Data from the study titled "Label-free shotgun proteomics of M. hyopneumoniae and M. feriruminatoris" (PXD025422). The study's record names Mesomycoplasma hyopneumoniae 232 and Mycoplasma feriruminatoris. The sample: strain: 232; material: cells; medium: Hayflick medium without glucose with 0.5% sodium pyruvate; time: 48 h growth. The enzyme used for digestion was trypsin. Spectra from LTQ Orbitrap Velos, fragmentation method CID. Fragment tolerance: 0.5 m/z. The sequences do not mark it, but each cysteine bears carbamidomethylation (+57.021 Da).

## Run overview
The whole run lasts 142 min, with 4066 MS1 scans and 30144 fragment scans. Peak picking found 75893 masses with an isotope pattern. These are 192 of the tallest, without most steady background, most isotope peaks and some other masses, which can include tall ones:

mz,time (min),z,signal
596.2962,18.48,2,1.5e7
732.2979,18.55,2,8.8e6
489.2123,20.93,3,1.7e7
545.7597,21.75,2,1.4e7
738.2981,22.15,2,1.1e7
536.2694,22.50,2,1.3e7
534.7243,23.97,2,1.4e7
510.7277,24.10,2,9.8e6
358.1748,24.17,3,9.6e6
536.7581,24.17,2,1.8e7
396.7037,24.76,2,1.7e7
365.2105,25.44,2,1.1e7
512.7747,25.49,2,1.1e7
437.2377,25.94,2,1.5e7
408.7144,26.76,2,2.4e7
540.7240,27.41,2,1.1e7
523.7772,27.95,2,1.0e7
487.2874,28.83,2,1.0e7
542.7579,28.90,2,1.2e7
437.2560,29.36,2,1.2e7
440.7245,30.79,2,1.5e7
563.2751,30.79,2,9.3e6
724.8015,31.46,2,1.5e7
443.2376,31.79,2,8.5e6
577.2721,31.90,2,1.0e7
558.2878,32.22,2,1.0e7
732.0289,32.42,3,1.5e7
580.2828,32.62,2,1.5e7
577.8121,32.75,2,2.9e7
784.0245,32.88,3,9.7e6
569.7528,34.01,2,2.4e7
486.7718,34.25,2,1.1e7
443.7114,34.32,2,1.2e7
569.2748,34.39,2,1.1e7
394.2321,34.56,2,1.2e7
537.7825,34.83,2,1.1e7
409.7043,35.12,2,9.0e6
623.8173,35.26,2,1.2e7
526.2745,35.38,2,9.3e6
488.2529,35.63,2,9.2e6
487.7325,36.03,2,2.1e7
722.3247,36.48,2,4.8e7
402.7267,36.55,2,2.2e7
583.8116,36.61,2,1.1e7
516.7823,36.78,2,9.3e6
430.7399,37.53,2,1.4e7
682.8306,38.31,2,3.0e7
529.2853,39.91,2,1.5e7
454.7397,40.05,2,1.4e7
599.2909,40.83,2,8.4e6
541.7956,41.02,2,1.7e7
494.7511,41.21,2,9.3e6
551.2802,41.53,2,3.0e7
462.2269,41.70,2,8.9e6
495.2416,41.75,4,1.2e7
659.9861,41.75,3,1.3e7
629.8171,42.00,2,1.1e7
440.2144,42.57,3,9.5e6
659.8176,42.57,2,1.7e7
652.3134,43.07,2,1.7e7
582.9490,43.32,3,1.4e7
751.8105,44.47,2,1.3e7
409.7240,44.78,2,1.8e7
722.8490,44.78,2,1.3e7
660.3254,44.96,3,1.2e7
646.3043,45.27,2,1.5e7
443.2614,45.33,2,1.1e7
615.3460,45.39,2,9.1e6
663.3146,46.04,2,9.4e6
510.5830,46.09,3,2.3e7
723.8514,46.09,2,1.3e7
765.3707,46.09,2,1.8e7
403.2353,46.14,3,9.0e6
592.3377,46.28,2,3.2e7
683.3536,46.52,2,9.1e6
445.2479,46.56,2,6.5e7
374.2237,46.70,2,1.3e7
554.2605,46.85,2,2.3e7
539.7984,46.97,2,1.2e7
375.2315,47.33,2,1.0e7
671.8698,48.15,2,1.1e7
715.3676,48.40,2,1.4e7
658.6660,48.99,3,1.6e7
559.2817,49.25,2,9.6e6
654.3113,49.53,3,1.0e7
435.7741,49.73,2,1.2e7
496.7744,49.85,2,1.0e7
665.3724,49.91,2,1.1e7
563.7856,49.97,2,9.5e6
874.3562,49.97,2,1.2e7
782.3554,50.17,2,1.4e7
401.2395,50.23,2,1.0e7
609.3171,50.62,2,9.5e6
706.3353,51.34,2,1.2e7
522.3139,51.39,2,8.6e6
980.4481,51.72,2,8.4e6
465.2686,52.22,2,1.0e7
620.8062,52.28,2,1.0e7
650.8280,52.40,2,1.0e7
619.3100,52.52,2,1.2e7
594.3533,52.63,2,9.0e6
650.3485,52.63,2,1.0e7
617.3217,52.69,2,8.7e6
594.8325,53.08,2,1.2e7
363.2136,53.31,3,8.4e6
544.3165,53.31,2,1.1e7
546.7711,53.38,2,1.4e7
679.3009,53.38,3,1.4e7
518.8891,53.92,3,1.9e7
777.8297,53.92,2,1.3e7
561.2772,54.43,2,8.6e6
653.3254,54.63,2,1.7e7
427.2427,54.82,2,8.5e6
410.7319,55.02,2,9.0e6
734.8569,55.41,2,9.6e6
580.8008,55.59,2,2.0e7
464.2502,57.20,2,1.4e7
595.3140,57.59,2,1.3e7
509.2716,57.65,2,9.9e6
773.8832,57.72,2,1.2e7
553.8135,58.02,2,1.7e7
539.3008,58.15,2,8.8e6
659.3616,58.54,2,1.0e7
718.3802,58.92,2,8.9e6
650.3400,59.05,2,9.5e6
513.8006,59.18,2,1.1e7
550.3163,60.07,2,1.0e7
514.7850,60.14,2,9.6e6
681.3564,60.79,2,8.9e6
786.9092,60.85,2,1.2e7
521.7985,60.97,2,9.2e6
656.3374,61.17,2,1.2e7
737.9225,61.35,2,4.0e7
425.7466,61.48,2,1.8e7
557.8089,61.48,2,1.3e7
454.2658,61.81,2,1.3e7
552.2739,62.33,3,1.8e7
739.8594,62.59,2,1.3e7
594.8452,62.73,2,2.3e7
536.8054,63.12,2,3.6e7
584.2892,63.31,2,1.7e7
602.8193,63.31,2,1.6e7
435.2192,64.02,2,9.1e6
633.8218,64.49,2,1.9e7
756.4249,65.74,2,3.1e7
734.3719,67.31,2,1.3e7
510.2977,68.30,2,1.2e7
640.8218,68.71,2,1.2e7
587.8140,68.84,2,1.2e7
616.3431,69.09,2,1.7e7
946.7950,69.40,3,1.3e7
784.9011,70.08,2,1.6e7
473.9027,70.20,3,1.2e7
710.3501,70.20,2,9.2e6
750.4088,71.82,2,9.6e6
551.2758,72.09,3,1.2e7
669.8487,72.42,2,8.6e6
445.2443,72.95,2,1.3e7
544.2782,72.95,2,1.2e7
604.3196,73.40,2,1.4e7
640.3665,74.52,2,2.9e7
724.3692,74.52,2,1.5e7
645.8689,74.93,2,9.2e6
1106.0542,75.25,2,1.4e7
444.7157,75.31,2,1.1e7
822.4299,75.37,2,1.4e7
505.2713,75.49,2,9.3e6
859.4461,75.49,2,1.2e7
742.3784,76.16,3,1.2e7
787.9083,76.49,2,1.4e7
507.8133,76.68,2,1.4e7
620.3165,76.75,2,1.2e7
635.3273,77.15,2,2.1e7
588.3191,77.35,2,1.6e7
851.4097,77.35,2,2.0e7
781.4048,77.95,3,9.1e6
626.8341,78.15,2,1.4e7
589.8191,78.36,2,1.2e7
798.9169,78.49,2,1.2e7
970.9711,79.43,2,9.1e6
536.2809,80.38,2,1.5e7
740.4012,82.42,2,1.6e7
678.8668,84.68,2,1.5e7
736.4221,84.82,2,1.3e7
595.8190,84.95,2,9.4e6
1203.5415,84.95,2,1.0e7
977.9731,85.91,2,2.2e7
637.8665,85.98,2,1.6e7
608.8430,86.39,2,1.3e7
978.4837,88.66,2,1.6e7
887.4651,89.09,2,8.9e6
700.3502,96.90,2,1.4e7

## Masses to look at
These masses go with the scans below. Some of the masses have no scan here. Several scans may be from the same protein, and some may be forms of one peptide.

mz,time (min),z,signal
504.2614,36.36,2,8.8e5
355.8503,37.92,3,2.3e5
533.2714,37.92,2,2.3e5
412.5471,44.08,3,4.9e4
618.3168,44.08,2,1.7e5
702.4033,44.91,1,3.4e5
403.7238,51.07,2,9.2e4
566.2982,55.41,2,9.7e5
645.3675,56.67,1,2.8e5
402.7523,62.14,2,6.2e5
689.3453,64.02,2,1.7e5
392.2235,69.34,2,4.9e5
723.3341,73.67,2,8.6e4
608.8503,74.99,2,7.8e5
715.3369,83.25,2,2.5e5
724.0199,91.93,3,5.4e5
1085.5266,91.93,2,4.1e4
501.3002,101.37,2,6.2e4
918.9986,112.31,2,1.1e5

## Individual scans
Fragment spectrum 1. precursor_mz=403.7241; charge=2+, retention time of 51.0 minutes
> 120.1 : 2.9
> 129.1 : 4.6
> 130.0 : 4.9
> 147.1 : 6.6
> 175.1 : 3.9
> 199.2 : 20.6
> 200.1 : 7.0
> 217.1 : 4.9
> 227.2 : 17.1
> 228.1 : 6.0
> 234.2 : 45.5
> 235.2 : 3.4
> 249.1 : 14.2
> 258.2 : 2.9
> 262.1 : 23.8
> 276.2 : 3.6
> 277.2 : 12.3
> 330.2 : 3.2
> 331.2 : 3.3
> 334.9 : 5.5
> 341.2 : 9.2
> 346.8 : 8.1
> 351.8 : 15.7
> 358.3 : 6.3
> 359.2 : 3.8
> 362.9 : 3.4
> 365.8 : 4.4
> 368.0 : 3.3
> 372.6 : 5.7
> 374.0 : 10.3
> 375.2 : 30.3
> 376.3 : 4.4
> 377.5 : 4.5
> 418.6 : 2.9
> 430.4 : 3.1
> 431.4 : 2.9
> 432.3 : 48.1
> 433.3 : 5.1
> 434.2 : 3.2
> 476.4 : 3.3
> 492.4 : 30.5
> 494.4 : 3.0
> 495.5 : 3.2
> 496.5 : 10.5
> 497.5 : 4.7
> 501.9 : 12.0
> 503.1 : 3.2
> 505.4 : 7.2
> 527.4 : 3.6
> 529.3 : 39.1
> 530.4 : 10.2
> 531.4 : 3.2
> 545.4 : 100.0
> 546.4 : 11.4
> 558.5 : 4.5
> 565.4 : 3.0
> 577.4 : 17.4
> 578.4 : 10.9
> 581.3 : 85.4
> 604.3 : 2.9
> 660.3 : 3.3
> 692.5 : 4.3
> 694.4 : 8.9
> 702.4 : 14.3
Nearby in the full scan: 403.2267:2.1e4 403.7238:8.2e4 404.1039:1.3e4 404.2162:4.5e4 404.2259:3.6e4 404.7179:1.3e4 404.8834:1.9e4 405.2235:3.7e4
Assignments:
- 147.1: y1 +K
- 276.2: y2 +E
- 432.3: y4 +GV
- 545.4: y5 +L
- 692.5: y6 +F
- 346.8: y6(2+)
- 262.1: b2 +NF
- 129.1: y1-H2O
- 258.2: y2-H2O
- 527.4: y5-H2O
- 234.2: a2
- 375.2: y3 or b3
- 120.1: immonium F
- 433.3: y4 M+1
- 546.4: y5 M+1
Top hit: NFLGVEK
Confidence: 80%

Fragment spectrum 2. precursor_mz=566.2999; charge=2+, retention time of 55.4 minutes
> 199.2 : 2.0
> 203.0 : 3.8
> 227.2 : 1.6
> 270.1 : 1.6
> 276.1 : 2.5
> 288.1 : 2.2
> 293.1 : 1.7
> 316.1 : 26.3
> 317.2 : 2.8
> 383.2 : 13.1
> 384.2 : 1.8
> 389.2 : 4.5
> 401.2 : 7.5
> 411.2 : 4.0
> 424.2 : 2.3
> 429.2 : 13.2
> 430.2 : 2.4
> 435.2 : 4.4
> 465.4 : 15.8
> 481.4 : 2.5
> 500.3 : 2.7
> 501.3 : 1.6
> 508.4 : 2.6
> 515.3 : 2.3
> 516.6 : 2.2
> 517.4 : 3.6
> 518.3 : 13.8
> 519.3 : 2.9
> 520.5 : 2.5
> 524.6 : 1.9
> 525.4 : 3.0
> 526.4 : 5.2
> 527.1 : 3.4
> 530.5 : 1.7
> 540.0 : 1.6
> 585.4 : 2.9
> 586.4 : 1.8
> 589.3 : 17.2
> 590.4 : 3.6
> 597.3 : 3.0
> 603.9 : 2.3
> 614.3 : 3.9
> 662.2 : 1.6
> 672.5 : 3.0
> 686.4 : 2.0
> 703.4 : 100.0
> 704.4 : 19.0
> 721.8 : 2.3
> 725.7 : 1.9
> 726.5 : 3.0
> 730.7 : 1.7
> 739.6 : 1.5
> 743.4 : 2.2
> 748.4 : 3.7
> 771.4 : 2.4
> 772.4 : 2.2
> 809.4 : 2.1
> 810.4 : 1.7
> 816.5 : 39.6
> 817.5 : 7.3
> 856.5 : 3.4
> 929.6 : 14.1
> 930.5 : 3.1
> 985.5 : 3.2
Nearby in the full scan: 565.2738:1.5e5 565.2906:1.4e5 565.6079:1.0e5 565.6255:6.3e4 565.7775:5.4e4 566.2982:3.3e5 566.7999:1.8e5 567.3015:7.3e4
Assignments:
- 276.1: y2 +EK
- 389.2: y3 +I
- 518.3: y4 +E
- 589.3: y5 +A
- 703.4: y6 +N
- 816.5: y7 +I
- 929.6: y8 +L
- 465.4: y8(2+)
- 203.0: b2 +SD
- 316.1: b3 +L
- 429.2: b4 +I
- 614.3: b6 +NA
- 743.4: b7 +E
- 856.5: b8 +I
- 985.5: b9 +E
- 500.3: y4-H2O
- 411.2: b4-H2O
- 525.4: b5-H2O
- 597.3: b6-NH3
- 401.2: a4
- 515.3: a5
- 430.2: b4 M+1
- 519.3: y4 M+1
- 590.4: y5 M+1
- 704.4: y6 M+1
- 817.5: y7 M+1
- 930.5: y8 M+1
Top hit: SDLINAEIEK
Confidence: 99%

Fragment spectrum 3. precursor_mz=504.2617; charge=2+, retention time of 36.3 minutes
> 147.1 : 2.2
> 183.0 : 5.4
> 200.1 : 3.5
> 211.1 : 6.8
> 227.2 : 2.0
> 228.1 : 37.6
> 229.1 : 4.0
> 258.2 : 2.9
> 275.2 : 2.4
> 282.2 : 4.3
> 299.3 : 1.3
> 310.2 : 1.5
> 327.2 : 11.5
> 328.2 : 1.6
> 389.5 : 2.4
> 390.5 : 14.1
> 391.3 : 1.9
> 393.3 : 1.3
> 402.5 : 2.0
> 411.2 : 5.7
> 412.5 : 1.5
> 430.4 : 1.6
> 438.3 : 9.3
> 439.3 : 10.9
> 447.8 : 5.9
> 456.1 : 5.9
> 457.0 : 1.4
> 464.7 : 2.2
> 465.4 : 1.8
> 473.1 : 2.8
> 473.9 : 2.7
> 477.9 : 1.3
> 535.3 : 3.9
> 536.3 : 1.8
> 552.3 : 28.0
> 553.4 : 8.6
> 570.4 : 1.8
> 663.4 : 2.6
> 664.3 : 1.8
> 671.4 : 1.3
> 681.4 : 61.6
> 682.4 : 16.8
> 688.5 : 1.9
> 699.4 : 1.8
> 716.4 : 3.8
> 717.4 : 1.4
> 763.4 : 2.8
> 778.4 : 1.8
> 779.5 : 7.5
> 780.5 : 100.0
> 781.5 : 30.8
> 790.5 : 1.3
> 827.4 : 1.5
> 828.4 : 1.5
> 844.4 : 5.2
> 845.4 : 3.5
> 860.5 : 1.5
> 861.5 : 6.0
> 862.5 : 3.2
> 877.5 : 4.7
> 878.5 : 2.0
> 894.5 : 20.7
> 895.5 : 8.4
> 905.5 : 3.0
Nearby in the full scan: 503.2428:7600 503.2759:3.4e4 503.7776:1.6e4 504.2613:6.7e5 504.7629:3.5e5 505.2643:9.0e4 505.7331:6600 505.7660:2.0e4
Assignments:
- 147.1: y1 +K
- 275.2: y2 +Q
- 438.3: y3 +Y
- 552.3: y4 +N
- 681.4: y5 +E
- 780.5: y6 +V
- 894.5: y7 +N
- 447.8: y7(2+)
- 228.1: b2 +IN
- 327.2: b3 +V
- 861.5: b7
- 258.2: y2-NH3
- 535.3: y4-NH3
- 663.4: y5-H2O
- 763.4: y6-NH3
- 211.1: b2-NH3
- 716.4: b6-NH3
- 844.4: b7-NH3
- 200.1: a2
- 536.3: y4-NH3 M+1
- 553.4: y4 M+1
- 682.4: y5 M+1
- 717.4: b6-NH3 M+1
- 781.5: y6 M+1
- 845.4: b7-NH3 M+1
- 862.5: b7 M+1
- 895.5: y7 M+1
Top hit: INVENYQK
Confidence: 99%

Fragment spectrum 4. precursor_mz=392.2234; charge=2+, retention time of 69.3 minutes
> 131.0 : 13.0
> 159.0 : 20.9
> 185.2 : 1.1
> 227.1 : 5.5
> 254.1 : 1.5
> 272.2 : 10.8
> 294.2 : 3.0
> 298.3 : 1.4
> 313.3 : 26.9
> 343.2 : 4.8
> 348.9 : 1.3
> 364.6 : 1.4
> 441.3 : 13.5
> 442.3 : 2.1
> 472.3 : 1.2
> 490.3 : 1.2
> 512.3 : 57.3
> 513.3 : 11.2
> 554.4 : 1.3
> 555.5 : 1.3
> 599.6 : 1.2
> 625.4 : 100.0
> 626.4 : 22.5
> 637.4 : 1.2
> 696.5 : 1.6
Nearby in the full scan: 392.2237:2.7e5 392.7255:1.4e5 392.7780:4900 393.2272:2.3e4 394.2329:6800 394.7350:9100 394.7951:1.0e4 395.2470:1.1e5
Assignments:
- 294.2: y2 +FK
- 441.3: y3 +F
- 512.3: y4 +A
- 625.4: y5 +I
- 313.3: y5(2+)
- 159.0: b2 +SA
- 272.2: b3 +I
- 343.2: b4 +A
- 490.3: b5 +F
- 637.4: b6 +F
- 472.3: b5-H2O
- 131.0: a2
- 442.3: y3 M+1
- 513.3: y4 M+1
- 626.4: y5 M+1
Top hit: SAIAFFK
Confidence: 99%

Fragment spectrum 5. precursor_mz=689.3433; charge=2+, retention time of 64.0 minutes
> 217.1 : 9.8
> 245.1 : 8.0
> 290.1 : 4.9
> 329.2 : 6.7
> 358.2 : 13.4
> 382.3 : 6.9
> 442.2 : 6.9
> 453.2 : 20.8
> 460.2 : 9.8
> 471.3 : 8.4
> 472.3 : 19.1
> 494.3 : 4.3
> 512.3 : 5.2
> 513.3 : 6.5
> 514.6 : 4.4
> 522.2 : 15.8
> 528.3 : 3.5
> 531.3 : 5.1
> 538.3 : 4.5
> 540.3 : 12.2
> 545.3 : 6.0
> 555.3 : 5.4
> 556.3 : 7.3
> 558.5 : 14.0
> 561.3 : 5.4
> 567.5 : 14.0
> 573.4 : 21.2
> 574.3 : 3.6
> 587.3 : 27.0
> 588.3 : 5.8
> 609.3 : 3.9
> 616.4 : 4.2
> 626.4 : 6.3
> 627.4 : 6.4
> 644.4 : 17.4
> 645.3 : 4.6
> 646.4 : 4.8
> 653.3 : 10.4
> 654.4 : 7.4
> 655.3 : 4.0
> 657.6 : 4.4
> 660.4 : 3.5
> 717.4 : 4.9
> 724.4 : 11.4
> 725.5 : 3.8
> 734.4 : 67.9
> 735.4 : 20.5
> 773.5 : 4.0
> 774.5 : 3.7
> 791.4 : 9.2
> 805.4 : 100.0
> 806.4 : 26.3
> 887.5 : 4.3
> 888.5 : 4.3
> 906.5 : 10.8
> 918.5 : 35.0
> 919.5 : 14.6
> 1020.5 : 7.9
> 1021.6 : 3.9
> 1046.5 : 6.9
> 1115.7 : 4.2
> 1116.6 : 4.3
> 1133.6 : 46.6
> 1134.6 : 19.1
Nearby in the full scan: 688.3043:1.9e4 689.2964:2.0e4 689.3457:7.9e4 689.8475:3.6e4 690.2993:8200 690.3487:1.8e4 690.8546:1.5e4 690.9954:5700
Assignments:
- 358.2: y3 +PNK
- 472.3: y4 +N
- 587.3: y5 +D
- 734.4: y6 +F
- 805.4: y7 +A
- 918.5: y8 +L
- 1046.5: y9 +Q
- 1133.6: y10 +S
- 567.5: y10(2+)
- 245.1: b2 +MI
- 460.2: b4 +SQ
- 573.4: b5 +L
- 644.4: b6 +A
- 791.4: b7 +F
- 906.5: b8 +D
- 1020.5: b9 +N
- 717.4: y6-NH3
- 1115.7: y10-H2O
- 1116.6: y10-NH3
- 558.5: y10-H2O(2+)
- 442.2: b4-H2O
- 555.3: b5-H2O
- 556.3: b5-NH3
- 626.4: b6-H2O
- 627.4: b6-NH3
- 773.5: b7-H2O
- 888.5: b8-H2O
- 217.1: a2
- 545.3: a5
- 616.4: a6
- 574.3: b5 M+1
- 588.3: y5 M+1
- 645.3: b6 M+1
- 735.4: y6 M+1
- 806.4: y7 M+1
- 919.5: y8 M+1
- 1021.6: b9 M+1
- 1134.6: y10 M+1
Top hit: MISQLAFDNPNK
Confidence: 99%

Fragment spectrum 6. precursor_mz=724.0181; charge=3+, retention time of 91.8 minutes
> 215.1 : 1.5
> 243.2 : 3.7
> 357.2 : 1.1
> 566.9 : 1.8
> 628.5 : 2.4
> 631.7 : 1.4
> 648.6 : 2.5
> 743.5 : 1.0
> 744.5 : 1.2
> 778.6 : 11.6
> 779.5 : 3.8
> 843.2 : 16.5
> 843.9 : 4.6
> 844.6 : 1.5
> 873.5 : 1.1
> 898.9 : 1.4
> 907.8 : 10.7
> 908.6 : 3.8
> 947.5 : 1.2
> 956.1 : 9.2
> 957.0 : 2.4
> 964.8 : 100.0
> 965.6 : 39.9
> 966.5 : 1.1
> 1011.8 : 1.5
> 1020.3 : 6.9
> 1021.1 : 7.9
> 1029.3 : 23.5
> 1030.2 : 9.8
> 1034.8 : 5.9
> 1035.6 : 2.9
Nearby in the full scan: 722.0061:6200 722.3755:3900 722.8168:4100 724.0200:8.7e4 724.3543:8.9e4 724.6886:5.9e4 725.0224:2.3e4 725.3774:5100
Assignments:
- 628.5: y5
- 648.6: y10(2+)
- 778.6: y12(2+) +IF
- 843.2: y13(2+) +E
- 907.8: y14(2+) +E
- 964.8: y15(2+) +N
- 1029.3: y16(2+) +E
- 243.2: b2 +IE
- 357.2: b3 +N
Top hit: IENEEIFYFLEDNNRPK
Confidence: 99%

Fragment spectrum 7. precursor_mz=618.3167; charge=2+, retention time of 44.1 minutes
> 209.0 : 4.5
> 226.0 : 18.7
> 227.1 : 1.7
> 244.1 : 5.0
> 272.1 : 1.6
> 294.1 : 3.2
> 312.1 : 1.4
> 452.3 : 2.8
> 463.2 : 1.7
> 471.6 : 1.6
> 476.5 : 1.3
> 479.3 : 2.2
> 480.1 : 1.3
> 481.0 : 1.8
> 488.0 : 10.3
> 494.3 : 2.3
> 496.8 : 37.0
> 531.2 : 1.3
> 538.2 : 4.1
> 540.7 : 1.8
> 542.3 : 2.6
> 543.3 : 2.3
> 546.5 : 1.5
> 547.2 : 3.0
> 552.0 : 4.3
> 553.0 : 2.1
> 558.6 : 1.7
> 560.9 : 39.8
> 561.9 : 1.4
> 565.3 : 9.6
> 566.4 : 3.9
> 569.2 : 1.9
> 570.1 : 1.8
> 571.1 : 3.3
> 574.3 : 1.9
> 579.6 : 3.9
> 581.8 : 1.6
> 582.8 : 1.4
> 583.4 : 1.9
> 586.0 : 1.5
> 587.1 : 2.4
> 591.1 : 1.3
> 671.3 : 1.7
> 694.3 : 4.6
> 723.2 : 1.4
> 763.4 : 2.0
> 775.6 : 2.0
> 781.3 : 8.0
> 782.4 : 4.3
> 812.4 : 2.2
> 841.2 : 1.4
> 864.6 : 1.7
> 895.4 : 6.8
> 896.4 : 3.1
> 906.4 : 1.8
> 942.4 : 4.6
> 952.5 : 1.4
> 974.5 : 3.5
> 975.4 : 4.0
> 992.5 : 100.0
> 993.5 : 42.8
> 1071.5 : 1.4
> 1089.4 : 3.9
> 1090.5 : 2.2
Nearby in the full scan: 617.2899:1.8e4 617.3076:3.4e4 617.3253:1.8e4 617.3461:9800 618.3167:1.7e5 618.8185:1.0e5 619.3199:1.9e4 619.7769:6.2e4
Assignments:
- 294.1: y2 +FK
- 494.3: y4 +SL
- 565.3: y5 +A
- 694.3: y6 +E
- 781.3: y7 +S
- 895.4: y8 +N
- 992.5: y9 +P
- 496.8: y9(2+)
- 560.9: y10(2+) +K
- 244.1: b2 +DK
- 942.4: b9
- 1089.4: b10 +F
- 547.2: y5-H2O
- 763.4: y7-H2O
- 974.5: y9-H2O
- 975.4: y9-NH3
- 488.0: y9-H2O(2+)
- 226.0: b2-H2O
- 812.4: b8-NH3
- 566.4: y5 M+1
- 782.4: y7 M+1
- 896.4: y8 M+1
- 993.5: y9 M+1
- 1090.5: b10 M+1
Top hit: DKPNSEASLFK
Confidence: 99%

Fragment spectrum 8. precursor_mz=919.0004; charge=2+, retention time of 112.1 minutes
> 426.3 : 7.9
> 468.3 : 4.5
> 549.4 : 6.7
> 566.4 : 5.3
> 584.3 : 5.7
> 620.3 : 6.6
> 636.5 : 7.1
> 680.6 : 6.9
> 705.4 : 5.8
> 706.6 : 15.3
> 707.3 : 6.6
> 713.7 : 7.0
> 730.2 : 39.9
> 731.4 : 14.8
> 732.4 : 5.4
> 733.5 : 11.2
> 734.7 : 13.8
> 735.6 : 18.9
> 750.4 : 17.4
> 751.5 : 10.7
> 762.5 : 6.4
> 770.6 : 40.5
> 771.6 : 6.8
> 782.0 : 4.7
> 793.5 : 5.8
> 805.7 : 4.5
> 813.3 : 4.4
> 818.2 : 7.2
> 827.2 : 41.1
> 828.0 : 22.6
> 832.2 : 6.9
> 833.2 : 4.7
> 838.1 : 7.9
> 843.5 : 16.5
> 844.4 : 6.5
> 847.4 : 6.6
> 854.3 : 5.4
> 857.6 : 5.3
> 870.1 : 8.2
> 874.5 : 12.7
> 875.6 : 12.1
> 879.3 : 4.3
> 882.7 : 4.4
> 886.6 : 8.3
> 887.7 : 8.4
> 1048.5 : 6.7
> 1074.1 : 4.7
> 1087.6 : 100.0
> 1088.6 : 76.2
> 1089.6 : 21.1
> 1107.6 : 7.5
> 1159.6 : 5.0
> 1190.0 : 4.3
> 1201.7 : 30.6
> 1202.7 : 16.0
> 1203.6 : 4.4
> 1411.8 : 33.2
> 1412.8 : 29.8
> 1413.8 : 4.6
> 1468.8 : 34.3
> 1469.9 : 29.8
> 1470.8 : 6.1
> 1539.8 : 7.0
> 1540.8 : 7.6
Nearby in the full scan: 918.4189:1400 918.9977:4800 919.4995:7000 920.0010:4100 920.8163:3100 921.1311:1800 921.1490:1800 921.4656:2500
Assignments:
- 468.3: y4
- 730.2: y6 +FD
- 843.5: y7 +I
- 1087.6: y9 +PF
- 1201.7: y10 +N
- 1411.8: y12 +PL
- 706.6: y12(2+)
- 1468.8: y13 +G
- 1539.8: y14 +A
- 770.6: y14(2+)
- 827.2: y15(2+) +L
- 426.3: b5
- 636.5: b7 +PL
- 750.4: b8 +N
- 847.4: b9 +P
- 1107.6: b11 +FI
- 566.4: y5-NH3
- 874.5: y16-H2O(2+)
- 733.5: b8-NH3
- 731.4: y6 M+1
- 751.5: b8 M+1
- 844.4: y7 M+1
- 1088.6: y9 M+1
- 1202.7: y10 M+1
- 1412.8: y12 M+1
- 1469.9: y13 M+1
- 1540.8: y14 M+1
Top hit: AILAGPLNPFIFDSSFK
Confidence: 99%

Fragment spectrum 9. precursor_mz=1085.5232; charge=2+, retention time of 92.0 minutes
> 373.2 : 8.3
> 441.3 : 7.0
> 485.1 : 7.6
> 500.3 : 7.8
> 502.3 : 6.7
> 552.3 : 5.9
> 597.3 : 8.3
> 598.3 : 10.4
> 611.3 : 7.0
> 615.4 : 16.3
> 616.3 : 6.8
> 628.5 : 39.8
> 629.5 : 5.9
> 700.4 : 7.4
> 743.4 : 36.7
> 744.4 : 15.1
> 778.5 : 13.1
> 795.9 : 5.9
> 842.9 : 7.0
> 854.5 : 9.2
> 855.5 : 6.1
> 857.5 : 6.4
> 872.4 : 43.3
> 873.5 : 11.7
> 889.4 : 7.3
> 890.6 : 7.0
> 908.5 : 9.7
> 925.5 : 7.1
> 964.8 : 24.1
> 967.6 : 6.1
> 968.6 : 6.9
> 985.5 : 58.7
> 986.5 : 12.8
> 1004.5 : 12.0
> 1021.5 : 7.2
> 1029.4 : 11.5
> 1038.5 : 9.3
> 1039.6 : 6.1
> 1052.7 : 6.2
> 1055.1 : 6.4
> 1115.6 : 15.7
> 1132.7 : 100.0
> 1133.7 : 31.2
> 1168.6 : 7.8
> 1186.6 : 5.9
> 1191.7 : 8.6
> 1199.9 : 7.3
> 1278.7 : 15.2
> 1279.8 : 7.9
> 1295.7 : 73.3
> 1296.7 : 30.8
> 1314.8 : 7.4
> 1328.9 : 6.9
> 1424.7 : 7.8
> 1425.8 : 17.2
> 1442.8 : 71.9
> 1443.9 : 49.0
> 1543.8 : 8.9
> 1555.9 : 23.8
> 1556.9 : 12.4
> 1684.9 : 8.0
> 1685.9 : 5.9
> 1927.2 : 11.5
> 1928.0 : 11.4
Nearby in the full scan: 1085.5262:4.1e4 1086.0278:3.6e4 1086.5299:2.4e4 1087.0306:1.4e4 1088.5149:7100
Same neutral mass as scan 6, in a different charge state and at about the same time. Recurring here: that scan's y5, y12(2+), y13(2+), y15(2+) and y16(2+).
Assignments:
- 628.5: y5
- 743.4: y6 +D
- 872.4: y7 +E
- 985.5: y8 +L
- 1132.7: y9 +F
- 1295.7: y10 +Y
- 1442.8: y11 +F
- 1555.9: y12 +I
- 778.5: y12(2+)
- 1684.9: y13 +E
- 842.9: y13(2+)
- 1928.0: y15 +NE
- 964.8: y15(2+)
- 1029.4: y16(2+) +E
- 615.4: b5
- 1038.5: b8 +IFY
- 611.3: y5-NH3
- 854.5: y7-H2O
- 967.6: y8-H2O
- 968.6: y8-NH3
- 1115.6: y9-NH3
- 1278.7: y10-NH3
- 1424.7: y11-H2O
- 1425.8: y11-NH3
- 597.3: b5-H2O
- 598.3: b5-NH3
- 857.5: b7-H2O
- 1021.5: b8-NH3
- 1168.6: b9-NH3
- 700.4: a6
- 616.3: b5 M+1
- 629.5: y5 M+1
- 744.4: y6 M+1
- 873.5: y7 M+1
- 986.5: y8 M+1
- 1039.6: b8 M+1
- 1133.7: y9 M+1
- 1279.8: y10-NH3 M+1
- 1296.7: y10 M+1
- 1443.9: y11 M+1
- 1556.9: y12 M+1
- 1685.9: y13 M+1
Top hit: IENEEIFYFLEDNNRPK
Confidence: 99%

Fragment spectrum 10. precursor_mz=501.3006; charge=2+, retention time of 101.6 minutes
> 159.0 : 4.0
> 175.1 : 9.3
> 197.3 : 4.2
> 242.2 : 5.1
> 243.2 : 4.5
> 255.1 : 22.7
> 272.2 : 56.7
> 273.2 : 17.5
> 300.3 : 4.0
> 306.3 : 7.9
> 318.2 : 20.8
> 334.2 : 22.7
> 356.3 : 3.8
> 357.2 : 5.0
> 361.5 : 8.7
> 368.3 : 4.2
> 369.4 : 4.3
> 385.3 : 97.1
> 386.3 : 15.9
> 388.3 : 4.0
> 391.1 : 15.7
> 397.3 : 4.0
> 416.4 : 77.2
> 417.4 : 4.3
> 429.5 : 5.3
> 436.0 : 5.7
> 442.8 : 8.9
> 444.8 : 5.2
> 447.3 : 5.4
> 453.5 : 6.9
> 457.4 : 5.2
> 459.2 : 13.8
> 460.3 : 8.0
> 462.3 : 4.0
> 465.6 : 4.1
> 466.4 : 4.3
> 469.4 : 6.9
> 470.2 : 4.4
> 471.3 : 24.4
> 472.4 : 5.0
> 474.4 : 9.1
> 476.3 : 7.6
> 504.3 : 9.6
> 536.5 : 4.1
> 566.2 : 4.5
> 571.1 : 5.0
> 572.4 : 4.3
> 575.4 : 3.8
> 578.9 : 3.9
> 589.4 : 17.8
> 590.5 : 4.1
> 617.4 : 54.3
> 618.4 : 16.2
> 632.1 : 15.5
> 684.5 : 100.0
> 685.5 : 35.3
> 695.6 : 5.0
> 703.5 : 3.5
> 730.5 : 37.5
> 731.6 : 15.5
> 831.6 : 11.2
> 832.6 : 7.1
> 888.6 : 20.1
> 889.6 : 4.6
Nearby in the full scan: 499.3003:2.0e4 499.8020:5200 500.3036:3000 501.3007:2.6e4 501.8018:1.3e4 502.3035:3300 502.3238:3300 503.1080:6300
Assignments:
- 175.1: y1 +R
- 272.2: y2 +P
- 385.3: y3 +L
- 684.5: y5 +WL
- 831.6: y6 +F
- 416.4: y6(2+)
- 888.6: y7 +G
- 444.8: y7(2+)
- 318.2: b3 +LGF
- 504.3: b4 +W
- 617.4: b5 +L
- 730.5: b6 +L
- 255.1: y2-NH3
- 368.3: y3-NH3
- 476.3: a4
- 159.0: immonium W
- 386.3: y3 M+1
- 618.4: b5 M+1
- 685.5: y5 M+1
- 731.6: b6 M+1
- 832.6: y6 M+1
- 889.6: y7 M+1
Top hit: LGFWLLPR
Confidence: 99%

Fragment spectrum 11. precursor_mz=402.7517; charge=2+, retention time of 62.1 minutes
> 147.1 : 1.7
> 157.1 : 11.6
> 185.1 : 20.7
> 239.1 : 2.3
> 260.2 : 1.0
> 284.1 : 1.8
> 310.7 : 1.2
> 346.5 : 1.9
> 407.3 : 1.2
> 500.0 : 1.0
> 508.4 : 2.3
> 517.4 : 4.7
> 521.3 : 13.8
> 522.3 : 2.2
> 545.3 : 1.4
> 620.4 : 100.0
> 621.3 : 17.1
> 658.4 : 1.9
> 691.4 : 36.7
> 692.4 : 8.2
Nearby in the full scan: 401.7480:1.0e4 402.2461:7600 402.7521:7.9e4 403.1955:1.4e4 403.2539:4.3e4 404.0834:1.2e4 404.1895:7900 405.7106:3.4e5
Assignments:
- 260.2: y2 +IK
- 407.3: y3 +F
- 521.3: y4 +N
- 620.4: y5 +V
- 691.4: y6 +A
- 185.1: b2 +IA
- 545.3: b5 +VNF
- 658.4: b6 +I
- 157.1: a2
- 517.4: a5
- 522.3: y4 M+1
- 621.3: y5 M+1
- 692.4: y6 M+1
Top hit: IAVNFIK
Confidence: 99%

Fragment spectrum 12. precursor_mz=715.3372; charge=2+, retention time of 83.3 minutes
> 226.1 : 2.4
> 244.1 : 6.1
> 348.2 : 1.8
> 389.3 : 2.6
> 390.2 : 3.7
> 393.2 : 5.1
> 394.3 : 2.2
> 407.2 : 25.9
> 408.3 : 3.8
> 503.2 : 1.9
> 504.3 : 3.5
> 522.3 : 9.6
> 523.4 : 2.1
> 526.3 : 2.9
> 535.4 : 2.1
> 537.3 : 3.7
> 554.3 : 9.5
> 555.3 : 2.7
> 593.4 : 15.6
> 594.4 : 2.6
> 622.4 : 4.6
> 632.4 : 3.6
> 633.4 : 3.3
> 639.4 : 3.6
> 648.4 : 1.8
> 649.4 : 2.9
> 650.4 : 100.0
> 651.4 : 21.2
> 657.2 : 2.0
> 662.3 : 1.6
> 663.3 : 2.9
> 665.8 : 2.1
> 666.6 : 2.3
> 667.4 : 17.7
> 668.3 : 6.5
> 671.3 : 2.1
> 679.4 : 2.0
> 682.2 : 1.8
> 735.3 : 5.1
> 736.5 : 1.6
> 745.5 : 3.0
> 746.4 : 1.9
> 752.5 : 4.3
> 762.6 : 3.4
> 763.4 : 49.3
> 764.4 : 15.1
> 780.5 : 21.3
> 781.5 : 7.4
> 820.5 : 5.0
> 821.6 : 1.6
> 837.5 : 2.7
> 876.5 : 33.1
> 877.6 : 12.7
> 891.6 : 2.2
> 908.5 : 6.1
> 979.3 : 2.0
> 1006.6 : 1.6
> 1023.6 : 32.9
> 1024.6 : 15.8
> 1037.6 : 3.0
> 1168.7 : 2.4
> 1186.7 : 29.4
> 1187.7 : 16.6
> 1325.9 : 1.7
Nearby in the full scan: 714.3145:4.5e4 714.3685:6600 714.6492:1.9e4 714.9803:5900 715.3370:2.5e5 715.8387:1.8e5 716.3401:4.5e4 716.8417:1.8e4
Assignments:
- 393.2: y3 +MDK
- 522.3: y4 +E
- 593.4: y5 +A
- 650.4: y6 +G
- 763.4: y7 +I
- 876.5: y8 +L
- 1023.6: y9 +F
- 1186.7: y10 +Y
- 244.1: b2 +NE
- 407.2: b3 +Y
- 554.3: b4 +F
- 667.4: b5 +L
- 780.5: b6 +I
- 837.5: b7 +G
- 908.5: b8 +A
- 1037.6: b9 +E
- 504.3: y4-H2O
- 632.4: y6-H2O
- 745.5: y7-H2O
- 1006.6: y9-NH3
- 226.1: b2-H2O
- 389.3: b3-H2O
- 390.2: b3-NH3
- 537.3: b4-NH3
- 649.4: b5-H2O
- 762.6: b6-H2O
- 820.5: b7-NH3
- 891.6: b8-NH3
- 526.3: a4
- 639.4: a5
- 752.5: a6
- 408.3: b3 M+1
- 523.4: y4 M+1
- 555.3: b4 M+1
- 594.4: y5 M+1
- 651.4: y6 M+1
- 668.3: b5 M+1
- 764.4: y7 M+1
- 781.5: b6 M+1
- 821.6: b7-NH3 M+1
- 877.6: y8 M+1
- 1024.6: y9 M+1
- 1187.7: y10 M+1
Top hit: NEYFLIGAEMDK
Confidence: 99%

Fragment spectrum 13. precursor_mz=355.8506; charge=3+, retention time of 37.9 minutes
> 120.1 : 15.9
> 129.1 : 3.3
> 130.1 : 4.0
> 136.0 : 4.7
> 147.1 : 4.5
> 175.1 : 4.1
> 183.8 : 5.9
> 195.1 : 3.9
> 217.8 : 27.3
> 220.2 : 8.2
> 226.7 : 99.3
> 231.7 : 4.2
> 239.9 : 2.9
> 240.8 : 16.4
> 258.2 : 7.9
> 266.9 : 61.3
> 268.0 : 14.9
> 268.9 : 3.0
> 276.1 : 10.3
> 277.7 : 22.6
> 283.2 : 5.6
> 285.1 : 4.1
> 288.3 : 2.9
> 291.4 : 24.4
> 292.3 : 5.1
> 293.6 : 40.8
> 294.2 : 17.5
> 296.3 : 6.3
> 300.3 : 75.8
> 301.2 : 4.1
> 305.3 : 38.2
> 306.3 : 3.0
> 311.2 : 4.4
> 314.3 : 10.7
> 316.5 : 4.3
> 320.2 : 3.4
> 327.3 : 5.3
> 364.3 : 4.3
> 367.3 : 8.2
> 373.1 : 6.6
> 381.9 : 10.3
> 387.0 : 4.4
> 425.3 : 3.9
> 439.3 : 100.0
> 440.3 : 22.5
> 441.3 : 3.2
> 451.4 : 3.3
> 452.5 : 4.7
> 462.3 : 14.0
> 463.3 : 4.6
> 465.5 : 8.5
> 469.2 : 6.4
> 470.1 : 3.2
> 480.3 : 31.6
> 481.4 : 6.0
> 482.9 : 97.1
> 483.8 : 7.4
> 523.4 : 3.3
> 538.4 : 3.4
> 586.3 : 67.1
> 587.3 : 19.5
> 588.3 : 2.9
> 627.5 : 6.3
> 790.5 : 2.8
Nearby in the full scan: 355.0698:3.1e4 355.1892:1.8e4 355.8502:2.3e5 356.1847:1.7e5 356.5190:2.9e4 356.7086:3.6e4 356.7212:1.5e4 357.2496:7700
Assignments:
- 147.1: y1 +K
- 276.1: y2 +E
- 439.3: y3 +Y
- 220.2: y3(2+)
- 586.3: y4 +F
- 293.6: y4(2+)
- 482.9: y8(2+)
- 296.3: b3 +TGH
- 367.3: b4 +A
- 480.3: b5 +I
- 240.8: b5(2+)
- 627.5: b6 +F
- 314.3: b6(2+)
- 790.5: b7 +Y
- 129.1: y1-H2O
- 130.1: y1-NH3
- 258.2: y2-H2O
- 462.3: b5-H2O
- 305.3: b6-H2O(2+)
- 120.1: immonium F
- 440.3: y3 M+1
- 463.3: b5-H2O M+1
- 481.4: b5 M+1
- 587.3: y4 M+1
Top hit: TGHAIFYEK
Confidence: 99%

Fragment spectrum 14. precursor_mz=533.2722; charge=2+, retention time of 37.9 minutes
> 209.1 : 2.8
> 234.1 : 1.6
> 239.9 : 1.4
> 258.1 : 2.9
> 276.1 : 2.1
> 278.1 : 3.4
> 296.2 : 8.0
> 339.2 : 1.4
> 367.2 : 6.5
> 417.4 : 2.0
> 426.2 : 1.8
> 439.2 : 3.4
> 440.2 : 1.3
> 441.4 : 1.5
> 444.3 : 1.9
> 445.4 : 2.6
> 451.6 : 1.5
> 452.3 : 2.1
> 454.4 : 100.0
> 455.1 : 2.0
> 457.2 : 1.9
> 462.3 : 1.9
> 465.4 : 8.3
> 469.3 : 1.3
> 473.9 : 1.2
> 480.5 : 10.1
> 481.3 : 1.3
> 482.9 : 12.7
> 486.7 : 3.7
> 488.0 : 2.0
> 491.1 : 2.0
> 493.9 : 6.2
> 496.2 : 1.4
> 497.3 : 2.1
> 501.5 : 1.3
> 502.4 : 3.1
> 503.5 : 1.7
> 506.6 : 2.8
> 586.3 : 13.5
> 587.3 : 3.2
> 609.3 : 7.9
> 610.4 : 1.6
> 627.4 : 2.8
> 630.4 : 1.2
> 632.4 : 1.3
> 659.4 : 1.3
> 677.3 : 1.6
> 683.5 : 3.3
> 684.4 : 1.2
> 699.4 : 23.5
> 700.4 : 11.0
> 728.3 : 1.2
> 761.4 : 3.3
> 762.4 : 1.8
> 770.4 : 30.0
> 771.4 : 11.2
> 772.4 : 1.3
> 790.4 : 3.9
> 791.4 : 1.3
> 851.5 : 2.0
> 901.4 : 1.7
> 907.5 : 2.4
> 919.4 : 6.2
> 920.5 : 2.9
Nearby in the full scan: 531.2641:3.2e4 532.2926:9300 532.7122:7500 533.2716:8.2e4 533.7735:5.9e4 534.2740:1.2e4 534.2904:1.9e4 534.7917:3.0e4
The same neutral mass as scan 13, in a different charge state and at about the same time. Recurring here: that scan's b4, b5, b6, b7, y2, y3, y4 and y8(2+).
Assignments:
- 276.1: y2 +EK
- 439.2: y3 +Y
- 586.3: y4 +F
- 699.4: y5 +I
- 770.4: y6 +A
- 907.5: y7 +H
- 454.4: y7(2+)
- 482.9: y8(2+) +G
- 296.2: b3 +TGH
- 367.2: b4 +A
- 480.5: b5 +I
- 627.4: b6 +F
- 790.4: b7 +Y
- 919.4: b8 +E
- 278.1: b3-H2O
- 609.3: b6-H2O
- 452.3: a5
- 440.2: y3 M+1
- 481.3: b5 M+1
- 587.3: y4 M+1
- 610.4: b6-H2O M+1
- 700.4: y5 M+1
- 771.4: y6 M+1
- 791.4: b7 M+1
- 920.5: b8 M+1
Top hit: TGHAIFYEK
Confidence: 99%

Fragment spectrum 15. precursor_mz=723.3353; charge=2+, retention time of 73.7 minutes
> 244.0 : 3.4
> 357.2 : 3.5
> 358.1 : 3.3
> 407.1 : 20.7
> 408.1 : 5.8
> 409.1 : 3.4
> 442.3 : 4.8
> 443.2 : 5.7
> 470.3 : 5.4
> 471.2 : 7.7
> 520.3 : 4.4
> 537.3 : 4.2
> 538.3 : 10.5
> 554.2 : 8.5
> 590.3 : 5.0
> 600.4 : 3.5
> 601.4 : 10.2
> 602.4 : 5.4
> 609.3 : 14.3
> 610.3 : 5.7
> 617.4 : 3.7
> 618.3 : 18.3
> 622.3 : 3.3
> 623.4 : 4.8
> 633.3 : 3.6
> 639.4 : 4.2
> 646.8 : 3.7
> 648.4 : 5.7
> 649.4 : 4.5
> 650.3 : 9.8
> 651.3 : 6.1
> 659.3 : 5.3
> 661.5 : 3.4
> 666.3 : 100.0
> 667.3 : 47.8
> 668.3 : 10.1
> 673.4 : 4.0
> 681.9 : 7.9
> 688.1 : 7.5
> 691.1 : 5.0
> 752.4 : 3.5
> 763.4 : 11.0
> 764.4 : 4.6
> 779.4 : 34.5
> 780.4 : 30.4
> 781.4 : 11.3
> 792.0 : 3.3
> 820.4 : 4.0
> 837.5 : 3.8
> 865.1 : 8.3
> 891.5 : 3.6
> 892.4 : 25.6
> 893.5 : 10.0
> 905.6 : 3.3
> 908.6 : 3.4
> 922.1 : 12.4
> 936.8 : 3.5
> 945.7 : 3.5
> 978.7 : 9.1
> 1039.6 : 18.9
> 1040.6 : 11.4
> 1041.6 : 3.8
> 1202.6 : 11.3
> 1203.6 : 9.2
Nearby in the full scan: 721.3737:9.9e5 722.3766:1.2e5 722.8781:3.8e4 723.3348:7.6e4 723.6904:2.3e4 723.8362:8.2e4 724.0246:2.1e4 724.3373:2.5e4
Compared with scan 12, this peptide measures about 16.00 Da heavier. The peaks in common include scan 12's b3, b4 and b7. Moved by the same mass: scan 12's y3 to 409.1, y4 to 538.3, y5 to 609.3, y6 to 666.3, y7 to 779.4.
Assignments:
- 409.1: y3 +M[Oxidation]DK
- 538.3: y4 +E
- 609.3: y5 +A
- 666.3: y6 +G
- 779.4: y7 +I
- 892.4: y8 +L
- 1039.6: y9 +F
- 1202.6: y10 +Y
- 407.1: b3 +NEY
- 554.2: b4 +F
- 837.5: b7 +LIG
- 537.3: b4-NH3
- 650.3: b5-NH3
- 763.4: b6-NH3
- 820.4: b7-NH3
- 891.5: b8-NH3
- 639.4: a5
- 752.4: a6
- 408.1: b3 M+1
- 610.3: y5 M+1
- 764.4: b6-NH3 M+1
- 893.5: y8 M+1
- 1040.6: y9 M+1
- 1203.6: y10 M+1
Top hit: NEYFLIGAEM[Oxidation]DK
Confidence: 99%

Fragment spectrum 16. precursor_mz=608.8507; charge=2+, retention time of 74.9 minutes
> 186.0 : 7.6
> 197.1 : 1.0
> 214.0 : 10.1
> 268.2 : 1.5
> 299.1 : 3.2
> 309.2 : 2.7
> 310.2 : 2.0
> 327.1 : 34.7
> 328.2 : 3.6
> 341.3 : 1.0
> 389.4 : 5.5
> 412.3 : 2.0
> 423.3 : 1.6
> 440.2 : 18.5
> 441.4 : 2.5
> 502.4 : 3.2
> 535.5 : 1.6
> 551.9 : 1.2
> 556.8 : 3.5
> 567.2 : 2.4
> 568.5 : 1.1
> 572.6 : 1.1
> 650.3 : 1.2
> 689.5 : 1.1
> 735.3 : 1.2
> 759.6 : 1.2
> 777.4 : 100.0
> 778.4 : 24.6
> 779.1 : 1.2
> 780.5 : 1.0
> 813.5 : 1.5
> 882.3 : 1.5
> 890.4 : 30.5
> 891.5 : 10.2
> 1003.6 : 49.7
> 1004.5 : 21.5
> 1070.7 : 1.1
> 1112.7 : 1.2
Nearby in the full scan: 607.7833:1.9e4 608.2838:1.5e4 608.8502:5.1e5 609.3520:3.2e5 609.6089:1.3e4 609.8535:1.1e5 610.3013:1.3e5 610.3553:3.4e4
Assignments:
- 567.2: y4
- 777.4: y6 +PL
- 389.4: y6(2+)
- 890.4: y7 +L
- 1003.6: y8 +L
- 502.4: y8(2+)
- 214.0: b2 +NV
- 327.1: b3 +L
- 440.2: b4 +L
- 650.3: b6 +PL
- 309.2: b3-H2O
- 186.0: a2
- 299.1: a3
- 412.3: a4
- 441.4: b4 M+1
- 778.4: y6 M+1
- 891.5: y7 M+1
- 1004.5: y8 M+1
Top hit: NVLLPLYEQK
Confidence: 99%

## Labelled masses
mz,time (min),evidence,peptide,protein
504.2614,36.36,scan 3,INVENYQK,mhp126
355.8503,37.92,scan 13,TGHAIFYEK,mhp126
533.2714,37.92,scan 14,TGHAIFYEK,mhp126
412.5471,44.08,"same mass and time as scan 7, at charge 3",DKPNSEASLFK,mhp126
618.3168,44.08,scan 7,DKPNSEASLFK,mhp126
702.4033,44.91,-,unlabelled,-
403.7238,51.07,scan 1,NFLGVEK (uncertain),"trmB, if the peptide is right"
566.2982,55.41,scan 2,SDLINAEIEK,mhp126
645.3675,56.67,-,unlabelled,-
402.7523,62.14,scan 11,IAVNFIK,mhp126
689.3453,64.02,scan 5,MISQLAFDNPNK,trmB
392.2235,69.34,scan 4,SAIAFFK,mhp126
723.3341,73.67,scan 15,NEYFLIGAEM[Oxidation]DK,mhp126
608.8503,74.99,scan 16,NVLLPLYEQK,mhp126
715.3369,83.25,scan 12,NEYFLIGAEMDK,mhp126
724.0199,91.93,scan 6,IENEEIFYFLEDNNRPK,mhp126
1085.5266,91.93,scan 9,IENEEIFYFLEDNNRPK,mhp126
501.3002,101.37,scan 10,LGFWLLPR,mhp126
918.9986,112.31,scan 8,AILAGPLNPFIFDSSFK,mhp126

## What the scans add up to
- Scans 2, 3, 4, 6, 7, 8, 9, 10, 11, 12, 13, 14, 15 and 16: 11 peptides of AB hydrolase-1 domain-containing protein (mhp126, Q601S5, Mesomycoplasma hyopneumoniae). These scans cover residues 9-25, 69-83, 114-130, 136-143, 159-176, 201-222 and 246-264 of its 266 residues.